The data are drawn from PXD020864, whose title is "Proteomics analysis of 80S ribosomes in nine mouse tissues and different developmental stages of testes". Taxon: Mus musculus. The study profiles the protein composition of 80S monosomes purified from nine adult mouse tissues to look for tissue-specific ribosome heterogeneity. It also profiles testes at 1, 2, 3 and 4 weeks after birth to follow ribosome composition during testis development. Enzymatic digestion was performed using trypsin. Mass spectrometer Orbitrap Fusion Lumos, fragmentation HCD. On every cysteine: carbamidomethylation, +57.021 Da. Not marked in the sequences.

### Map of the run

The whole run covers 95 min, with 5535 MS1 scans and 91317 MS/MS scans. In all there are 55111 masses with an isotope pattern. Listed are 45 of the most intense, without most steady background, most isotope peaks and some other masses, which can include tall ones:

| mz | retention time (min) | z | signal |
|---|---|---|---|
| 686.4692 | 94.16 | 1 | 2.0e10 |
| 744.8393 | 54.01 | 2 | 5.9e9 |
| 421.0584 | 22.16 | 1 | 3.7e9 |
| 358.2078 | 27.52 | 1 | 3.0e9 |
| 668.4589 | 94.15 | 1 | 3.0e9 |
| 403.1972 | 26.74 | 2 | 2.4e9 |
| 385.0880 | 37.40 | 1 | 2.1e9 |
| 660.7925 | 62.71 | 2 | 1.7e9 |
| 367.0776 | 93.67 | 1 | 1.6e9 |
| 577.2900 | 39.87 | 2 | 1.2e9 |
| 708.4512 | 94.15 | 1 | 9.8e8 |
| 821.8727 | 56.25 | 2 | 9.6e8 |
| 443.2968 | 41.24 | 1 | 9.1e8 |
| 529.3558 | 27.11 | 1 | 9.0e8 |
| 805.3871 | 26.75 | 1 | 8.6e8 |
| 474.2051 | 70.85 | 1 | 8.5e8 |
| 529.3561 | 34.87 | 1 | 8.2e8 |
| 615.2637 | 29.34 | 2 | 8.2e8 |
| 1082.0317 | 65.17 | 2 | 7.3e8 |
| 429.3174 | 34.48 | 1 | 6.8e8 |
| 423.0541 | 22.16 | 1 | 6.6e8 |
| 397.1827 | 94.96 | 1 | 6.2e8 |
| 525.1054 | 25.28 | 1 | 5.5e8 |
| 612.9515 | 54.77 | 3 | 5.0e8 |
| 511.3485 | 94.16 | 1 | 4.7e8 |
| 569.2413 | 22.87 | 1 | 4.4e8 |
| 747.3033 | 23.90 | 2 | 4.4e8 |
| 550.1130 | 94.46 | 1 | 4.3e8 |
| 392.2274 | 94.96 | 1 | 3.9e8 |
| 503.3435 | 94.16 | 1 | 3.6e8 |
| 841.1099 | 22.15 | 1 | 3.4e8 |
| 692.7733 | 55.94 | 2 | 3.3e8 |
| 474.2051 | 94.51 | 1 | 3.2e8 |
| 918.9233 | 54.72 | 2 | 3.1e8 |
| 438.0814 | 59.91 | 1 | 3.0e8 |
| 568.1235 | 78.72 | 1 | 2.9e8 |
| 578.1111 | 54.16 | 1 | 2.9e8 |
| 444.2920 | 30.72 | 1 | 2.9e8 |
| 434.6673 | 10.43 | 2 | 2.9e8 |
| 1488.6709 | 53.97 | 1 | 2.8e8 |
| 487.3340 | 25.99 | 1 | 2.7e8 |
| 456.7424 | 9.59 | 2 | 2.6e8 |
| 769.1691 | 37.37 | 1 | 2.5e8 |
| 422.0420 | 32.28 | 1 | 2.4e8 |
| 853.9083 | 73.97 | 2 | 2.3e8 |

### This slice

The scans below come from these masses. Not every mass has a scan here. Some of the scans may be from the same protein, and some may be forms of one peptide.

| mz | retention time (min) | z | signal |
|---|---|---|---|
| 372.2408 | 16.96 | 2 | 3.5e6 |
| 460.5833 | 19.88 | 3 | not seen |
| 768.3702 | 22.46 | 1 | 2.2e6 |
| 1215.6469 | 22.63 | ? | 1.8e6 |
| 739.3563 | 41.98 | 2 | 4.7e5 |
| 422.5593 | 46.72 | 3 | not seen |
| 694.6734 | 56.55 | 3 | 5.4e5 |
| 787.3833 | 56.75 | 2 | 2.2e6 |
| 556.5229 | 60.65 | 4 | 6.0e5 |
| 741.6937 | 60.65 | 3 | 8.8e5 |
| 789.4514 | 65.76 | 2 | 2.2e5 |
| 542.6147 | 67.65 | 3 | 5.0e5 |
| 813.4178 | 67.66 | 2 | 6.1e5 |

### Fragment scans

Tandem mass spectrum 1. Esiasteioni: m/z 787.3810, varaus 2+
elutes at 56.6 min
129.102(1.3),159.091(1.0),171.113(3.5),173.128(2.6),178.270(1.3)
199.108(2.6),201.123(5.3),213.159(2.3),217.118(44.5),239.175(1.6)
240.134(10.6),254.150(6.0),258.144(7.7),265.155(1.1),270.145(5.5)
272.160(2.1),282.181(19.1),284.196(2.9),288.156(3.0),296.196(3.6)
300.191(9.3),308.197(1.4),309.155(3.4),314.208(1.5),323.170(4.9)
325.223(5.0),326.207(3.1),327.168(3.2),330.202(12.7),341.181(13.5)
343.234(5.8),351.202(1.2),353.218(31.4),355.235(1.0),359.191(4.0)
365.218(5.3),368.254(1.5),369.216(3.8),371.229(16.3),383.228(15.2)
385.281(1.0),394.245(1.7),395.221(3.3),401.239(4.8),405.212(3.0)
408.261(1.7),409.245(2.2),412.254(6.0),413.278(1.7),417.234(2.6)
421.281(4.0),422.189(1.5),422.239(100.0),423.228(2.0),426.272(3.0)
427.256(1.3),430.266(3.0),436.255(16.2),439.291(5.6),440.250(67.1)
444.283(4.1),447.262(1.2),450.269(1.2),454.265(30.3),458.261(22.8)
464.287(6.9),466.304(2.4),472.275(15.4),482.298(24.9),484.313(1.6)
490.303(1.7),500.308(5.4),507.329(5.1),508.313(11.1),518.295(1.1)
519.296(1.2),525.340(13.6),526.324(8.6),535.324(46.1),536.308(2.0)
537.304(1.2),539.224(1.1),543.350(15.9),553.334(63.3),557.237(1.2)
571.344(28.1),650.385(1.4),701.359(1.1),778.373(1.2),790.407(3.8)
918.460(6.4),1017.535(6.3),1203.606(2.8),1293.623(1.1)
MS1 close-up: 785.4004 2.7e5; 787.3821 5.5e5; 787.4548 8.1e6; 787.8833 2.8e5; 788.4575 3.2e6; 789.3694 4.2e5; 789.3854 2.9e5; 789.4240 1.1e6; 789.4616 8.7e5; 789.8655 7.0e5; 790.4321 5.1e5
Ion assignments:
790.407 → y7
918.460 → y8
1017.535 → y9
1203.606 → y10
701.359 → y12 2+
557.237 → b5
539.224 → b5-H2O
778.373 → prec-H2O 2+
159.091 → immonium W
Interpretation: GDPTWVQSTIANER [probable]
From: Sulfotransferase 2A8 (Sult2a8, Q8BGL3)

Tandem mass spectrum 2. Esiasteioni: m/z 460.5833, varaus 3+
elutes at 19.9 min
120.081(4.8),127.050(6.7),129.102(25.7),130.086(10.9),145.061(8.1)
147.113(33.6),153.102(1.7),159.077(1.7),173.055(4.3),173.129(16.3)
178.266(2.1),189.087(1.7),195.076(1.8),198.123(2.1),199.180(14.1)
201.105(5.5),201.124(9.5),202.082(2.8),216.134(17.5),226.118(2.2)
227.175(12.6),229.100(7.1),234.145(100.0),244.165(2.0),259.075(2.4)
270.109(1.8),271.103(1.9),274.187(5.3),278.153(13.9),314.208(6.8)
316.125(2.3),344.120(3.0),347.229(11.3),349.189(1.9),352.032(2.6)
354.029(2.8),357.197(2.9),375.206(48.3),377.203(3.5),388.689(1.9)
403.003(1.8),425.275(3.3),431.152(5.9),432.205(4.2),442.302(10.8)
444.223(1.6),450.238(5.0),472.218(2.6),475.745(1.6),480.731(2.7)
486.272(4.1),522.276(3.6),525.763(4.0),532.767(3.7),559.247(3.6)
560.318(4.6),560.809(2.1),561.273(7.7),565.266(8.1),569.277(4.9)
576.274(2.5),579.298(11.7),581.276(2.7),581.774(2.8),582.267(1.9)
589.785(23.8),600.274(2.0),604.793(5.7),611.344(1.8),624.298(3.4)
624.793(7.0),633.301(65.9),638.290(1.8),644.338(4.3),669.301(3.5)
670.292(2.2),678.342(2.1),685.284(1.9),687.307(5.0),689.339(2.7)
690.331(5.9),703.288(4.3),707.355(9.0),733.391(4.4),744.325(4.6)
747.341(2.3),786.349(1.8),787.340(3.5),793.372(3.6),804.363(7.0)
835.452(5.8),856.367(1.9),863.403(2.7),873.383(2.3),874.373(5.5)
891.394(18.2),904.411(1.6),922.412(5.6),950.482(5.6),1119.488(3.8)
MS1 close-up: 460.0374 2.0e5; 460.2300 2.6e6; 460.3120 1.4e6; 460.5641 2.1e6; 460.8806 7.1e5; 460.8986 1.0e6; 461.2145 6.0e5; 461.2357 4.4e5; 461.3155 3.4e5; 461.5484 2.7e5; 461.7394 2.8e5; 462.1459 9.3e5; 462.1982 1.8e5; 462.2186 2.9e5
Ion assignments:
147.113 → y1
234.145 → y2
347.229 → y3
560.809 → y9 2+
357.197 → b3
388.689 → b6 2+
129.102 → y1-H2O
130.086 → y1-NH3
216.134 → y2-H2O
444.223 → b7-NH3 2+
Interpretation: KMPQYQKELSK [probable]
From: Syntaxin-binding protein 1 (Stxbp1, O08599)

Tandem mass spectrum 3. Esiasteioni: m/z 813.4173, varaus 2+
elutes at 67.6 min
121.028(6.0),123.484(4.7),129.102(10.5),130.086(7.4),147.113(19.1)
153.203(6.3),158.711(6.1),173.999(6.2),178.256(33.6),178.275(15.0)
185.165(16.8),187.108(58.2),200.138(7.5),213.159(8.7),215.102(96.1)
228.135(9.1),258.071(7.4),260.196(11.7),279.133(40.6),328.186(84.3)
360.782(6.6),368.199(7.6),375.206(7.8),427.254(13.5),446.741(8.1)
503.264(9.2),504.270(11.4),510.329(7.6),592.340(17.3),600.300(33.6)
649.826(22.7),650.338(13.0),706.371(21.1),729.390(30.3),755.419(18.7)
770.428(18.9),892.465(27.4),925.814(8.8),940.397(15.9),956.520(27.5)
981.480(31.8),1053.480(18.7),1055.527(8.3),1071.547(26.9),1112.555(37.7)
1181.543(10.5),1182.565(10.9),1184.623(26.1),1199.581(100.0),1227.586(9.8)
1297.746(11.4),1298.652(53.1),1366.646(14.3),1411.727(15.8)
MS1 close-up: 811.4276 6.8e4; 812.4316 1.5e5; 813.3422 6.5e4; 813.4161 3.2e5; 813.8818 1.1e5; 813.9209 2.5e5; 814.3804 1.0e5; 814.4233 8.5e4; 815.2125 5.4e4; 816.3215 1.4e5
Ion assignments:
147.113 → y1
260.196 → y2
592.340 → y5
892.465 → y7
446.741 → y7 2+
1055.527 → y8
1112.555 → y9
1199.581 → y10
600.300 → y10 2+
1298.652 → y11
649.826 → y11 2+
1411.727 → y12
706.371 → y12 2+
215.102 → b2
328.186 → b3
427.254 → b4
1366.646 → b12
129.102 → y1-H2O
130.086 → y1-NH3
1182.565 → y10-NH3
187.108 → a2
185.165 → internal VL-CO
213.159 → internal VL
Interpretation: DVLVSGYHYFNALK [confident]
From: Sulfotransferase 2A8 (Sult2a8, Q8BGL3)

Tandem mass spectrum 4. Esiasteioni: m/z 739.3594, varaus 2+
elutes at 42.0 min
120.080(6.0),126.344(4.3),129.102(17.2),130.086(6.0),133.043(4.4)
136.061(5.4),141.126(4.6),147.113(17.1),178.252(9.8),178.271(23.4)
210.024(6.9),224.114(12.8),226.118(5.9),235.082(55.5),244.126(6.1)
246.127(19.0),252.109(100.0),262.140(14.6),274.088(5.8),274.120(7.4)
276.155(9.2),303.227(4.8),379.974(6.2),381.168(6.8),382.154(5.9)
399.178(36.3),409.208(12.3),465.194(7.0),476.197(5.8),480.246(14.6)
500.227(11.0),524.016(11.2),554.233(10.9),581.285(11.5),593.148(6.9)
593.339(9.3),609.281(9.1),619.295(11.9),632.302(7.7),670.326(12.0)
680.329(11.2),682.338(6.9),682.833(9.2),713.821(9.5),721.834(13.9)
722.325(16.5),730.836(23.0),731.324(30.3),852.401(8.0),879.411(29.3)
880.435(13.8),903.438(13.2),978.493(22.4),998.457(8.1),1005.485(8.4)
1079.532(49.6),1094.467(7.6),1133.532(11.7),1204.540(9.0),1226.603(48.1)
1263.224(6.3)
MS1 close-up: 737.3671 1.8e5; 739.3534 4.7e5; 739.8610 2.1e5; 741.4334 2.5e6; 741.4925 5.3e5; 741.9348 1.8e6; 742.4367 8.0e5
Ion assignments:
147.113 → y1
262.140 → y2
409.208 → y3
480.246 → y4
609.281 → y5
680.329 → y6
879.411 → y8
978.493 → y9
1079.532 → y10
1226.603 → y11
682.338 → y12 2+
252.109 → b2
399.178 → b3
500.227 → b4
670.326 → b6
998.457 → b9
129.102 → y1-H2O
130.086 → y1-NH3
244.126 → y2-H2O
235.082 → b2-NH3
381.168 → b3-H2O
382.154 → b3-NH3
581.285 → b5-H2O
852.401 → b8-NH3
224.114 → a2
730.836 → prec-NH3 2+
120.080 → immonium F
682.833 → y12 2+ 13C
Interpretation: NHFTVAQAEAFDK [confident]
From: Sulfotransferase 2A8 (Sult2a8, Q8BGL3) (or a close relative)

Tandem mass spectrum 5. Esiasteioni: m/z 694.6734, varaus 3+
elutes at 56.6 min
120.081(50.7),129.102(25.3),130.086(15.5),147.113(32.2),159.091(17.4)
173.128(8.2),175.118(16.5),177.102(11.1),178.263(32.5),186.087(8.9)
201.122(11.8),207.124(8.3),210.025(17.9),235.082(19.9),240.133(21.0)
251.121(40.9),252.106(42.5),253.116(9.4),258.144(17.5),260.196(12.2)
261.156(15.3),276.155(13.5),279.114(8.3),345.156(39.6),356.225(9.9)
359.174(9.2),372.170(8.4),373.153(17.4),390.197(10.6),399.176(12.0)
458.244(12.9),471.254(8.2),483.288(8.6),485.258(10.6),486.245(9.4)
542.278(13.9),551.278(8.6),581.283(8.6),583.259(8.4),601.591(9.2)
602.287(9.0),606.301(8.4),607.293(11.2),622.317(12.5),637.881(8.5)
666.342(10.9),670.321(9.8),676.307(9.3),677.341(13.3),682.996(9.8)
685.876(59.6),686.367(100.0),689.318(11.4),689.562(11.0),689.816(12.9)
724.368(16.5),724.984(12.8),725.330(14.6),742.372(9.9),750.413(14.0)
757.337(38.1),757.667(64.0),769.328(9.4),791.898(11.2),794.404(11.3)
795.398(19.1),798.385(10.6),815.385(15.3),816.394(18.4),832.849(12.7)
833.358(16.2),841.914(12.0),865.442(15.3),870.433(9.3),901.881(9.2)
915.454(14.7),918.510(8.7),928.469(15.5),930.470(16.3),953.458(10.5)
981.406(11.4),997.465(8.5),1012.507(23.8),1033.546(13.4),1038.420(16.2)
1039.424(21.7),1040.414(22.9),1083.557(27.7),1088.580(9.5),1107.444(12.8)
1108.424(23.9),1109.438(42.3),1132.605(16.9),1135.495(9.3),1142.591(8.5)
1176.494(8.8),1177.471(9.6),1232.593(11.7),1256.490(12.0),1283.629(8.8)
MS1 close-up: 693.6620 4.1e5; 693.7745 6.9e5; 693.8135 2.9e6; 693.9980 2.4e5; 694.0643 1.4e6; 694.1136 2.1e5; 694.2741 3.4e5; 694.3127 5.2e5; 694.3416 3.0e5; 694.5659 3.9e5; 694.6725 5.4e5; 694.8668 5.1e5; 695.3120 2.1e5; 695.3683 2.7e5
Ion assignments:
147.113 → y1
276.155 → y2
551.278 → y4
622.317 → y5
750.413 → y6
865.442 → y7
1012.507 → y8
1083.557 → y9
542.278 → y9 2+
1283.629 → y11
841.914 → y15 2+
915.454 → y16 2+
252.106 → b2
399.176 → b3
670.321 → b6
798.385 → b7
129.102 → y1-H2O
130.086 → y1-NH3
258.144 → y2-H2O
235.082 → b2-NH3
581.283 → b5-H2O
120.081 → immonium F
Interpretation: NHFTVAQAEAFDKAFQEK isolated at M+1 [confident]
From: Sulfotransferase 2A8 (Sult2a8, Q8BGL3)

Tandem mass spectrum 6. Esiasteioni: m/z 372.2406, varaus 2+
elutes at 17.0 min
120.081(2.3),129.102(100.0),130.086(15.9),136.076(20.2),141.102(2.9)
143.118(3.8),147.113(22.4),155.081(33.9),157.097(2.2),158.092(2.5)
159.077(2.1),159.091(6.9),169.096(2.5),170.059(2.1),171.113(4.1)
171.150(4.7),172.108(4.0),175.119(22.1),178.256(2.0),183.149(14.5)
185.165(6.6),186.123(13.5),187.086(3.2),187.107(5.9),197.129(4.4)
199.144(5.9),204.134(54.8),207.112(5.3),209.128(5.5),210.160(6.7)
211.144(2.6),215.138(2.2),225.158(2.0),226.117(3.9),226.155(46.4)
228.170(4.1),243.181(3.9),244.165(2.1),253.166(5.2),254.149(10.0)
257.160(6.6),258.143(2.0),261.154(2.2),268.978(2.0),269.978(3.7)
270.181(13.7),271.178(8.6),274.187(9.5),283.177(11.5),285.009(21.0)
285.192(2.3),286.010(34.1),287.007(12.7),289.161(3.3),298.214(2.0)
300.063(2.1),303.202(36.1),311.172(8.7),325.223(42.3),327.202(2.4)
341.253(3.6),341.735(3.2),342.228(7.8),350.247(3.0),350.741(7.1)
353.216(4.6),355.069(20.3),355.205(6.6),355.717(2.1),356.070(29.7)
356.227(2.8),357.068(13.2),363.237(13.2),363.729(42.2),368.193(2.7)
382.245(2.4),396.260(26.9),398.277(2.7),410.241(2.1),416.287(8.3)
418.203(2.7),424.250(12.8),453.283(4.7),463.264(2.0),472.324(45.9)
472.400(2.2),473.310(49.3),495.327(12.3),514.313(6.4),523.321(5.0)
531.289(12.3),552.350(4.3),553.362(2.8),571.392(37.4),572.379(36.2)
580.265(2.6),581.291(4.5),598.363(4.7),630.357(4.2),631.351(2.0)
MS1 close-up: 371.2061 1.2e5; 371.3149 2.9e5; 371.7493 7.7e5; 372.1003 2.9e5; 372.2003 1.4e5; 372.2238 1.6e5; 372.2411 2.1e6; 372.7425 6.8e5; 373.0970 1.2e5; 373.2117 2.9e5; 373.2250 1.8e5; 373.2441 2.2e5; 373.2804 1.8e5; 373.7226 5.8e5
Ion assignments: no assignments
Interpretation: unknown

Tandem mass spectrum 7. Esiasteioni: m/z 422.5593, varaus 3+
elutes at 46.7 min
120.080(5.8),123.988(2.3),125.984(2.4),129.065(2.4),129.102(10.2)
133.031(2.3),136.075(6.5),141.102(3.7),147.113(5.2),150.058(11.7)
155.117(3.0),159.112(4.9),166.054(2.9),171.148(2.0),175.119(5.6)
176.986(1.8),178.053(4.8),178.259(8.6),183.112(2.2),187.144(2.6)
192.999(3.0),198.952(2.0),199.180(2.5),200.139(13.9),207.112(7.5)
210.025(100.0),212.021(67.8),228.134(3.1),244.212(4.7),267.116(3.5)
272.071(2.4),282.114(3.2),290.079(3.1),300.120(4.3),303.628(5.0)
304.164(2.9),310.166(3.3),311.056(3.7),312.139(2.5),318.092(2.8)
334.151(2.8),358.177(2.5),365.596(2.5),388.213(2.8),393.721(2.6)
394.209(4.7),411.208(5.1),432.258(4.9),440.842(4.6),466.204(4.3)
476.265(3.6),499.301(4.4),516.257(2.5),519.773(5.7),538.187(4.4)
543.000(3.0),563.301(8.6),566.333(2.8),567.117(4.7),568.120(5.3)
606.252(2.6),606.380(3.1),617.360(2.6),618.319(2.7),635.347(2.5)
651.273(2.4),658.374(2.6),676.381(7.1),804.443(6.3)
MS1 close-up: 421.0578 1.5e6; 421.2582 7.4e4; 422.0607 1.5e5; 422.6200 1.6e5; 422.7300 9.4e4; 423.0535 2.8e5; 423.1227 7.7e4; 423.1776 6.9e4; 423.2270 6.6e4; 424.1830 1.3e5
Ion assignments:
175.119 → y1
304.164 → y2
432.258 → y3
563.301 → y4
676.381 → y5
804.443 → y6
476.265 → y7 2+
519.773 → y8 2+
228.134 → b2
658.374 → y5-H2O
393.721 → y6-H2O 2+
394.209 → y6-NH3 2+
200.139 → a2
120.080 → immonium F
Interpretation: NISFQIMKER [confident]
From: Sulfotransferase 2A8 (Sult2a8, Q8BGL3)

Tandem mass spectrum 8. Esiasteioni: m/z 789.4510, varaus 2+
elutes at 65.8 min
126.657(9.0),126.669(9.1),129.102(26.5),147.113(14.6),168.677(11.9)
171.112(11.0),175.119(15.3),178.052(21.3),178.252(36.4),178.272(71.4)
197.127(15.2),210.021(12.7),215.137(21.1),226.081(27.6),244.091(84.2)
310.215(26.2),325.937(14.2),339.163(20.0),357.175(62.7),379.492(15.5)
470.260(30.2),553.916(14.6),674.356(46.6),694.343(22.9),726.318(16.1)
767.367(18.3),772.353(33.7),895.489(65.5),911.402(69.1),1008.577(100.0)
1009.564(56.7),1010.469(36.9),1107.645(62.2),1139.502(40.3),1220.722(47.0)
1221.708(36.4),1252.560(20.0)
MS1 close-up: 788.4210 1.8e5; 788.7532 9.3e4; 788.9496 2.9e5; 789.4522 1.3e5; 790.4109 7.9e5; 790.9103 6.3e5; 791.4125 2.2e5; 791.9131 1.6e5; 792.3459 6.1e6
Ion assignments:
147.113 → y1
895.489 → y7
1008.577 → y8
1107.645 → y9
1220.722 → y10
244.091 → b2
357.175 → b3
470.260 → b4
129.102 → y1-H2O
226.081 → b2-H2O
339.163 → b3-H2O
Interpretation: ENILVLSYEQLKK isolated at M+1 [confident]
From: Sulfotransferase 2A8 (Sult2a8, Q8BGL3)

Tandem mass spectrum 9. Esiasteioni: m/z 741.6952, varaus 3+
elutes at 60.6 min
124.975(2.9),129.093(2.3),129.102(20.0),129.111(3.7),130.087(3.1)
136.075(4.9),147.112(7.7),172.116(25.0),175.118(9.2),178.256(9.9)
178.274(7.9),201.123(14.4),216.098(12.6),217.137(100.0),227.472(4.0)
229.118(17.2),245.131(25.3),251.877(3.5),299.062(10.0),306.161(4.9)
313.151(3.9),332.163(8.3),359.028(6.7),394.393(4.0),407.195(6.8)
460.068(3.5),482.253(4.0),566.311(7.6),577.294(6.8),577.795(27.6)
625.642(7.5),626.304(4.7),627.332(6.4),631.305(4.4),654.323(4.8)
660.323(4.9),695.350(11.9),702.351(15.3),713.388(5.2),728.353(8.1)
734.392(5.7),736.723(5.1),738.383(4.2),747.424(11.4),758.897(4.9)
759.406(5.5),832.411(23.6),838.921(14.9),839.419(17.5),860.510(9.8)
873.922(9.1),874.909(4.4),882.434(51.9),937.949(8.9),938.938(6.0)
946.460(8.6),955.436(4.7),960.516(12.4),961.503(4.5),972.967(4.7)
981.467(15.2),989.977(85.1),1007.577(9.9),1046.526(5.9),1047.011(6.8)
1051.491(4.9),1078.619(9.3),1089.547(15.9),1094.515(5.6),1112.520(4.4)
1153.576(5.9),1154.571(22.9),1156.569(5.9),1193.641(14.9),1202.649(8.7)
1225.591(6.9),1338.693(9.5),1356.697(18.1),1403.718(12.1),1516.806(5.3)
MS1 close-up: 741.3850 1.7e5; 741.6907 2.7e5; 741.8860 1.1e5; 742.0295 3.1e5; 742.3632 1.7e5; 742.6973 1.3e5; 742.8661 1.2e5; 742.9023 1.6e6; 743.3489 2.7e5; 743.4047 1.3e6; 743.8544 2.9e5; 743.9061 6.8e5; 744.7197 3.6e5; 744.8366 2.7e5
Ion assignments:
175.118 → y1
306.161 → y2
566.311 → y4
695.350 → y5
832.411 → y6
960.516 → y7
1089.547 → y8
1202.649 → y9
1403.718 → y11
702.351 → y11 2+
1516.806 → y12
758.897 → y12 2+
838.921 → y13 2+
882.434 → y14 2+
946.460 → y15 2+
631.305 → y15 3+
989.977 → y16 2+
660.323 → y16 3+
1046.526 → y17 2+
245.131 → b2
332.163 → b3
873.922 → y14-NH3 2+
937.949 → y15-NH3 2+
981.467 → y16-NH3 2+
217.137 → a2
201.123 → internal IS
216.098 → internal SQ
839.419 → y13 2+ 13C
Interpretation: MISQSCLSNIEKHEFIMR [confident]
From: Sulfotransferase 2A8 (Sult2a8, Q8BGL3)

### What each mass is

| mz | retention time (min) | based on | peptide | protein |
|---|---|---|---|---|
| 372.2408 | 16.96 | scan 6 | unlabelled | - |
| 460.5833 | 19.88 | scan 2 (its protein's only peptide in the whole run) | KMPQYQKELSK | Stxbp1 (rests on one peptide) |
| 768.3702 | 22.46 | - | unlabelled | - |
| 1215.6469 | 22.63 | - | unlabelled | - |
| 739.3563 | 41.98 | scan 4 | NHFTVAQAEAFDK | Sult2a8 (or a close relative) |
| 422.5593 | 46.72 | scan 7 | NISFQIMKER | Sult2a8 |
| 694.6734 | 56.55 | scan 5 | NHFTVAQAEAFDKAFQEK isolated at M+1 | Sult2a8 |
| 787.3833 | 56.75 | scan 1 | GDPTWVQSTIANER | Sult2a8 |
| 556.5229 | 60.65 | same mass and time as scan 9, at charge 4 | MISQSCLSNIEKHEFIMR | Sult2a8 |
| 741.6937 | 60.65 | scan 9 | MISQSCLSNIEKHEFIMR | Sult2a8 |
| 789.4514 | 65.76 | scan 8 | ENILVLSYEQLKK isolated at M+1 | Sult2a8 |
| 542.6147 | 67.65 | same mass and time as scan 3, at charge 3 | DVLVSGYHYFNALK | Sult2a8 |
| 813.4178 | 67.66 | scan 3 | DVLVSGYHYFNALK | Sult2a8 |

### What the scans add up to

- Scans 1, 3, 4, 5, 7, 8 and 9: 7 peptides of Sulfotransferase 2A8 (Sult2a8, Q8BGL3). These scans cover residues 61-74, 125-138, 177-189, 217-244 and 253-270 of its 282 residues. 1 of the peptides could also come from a close relative.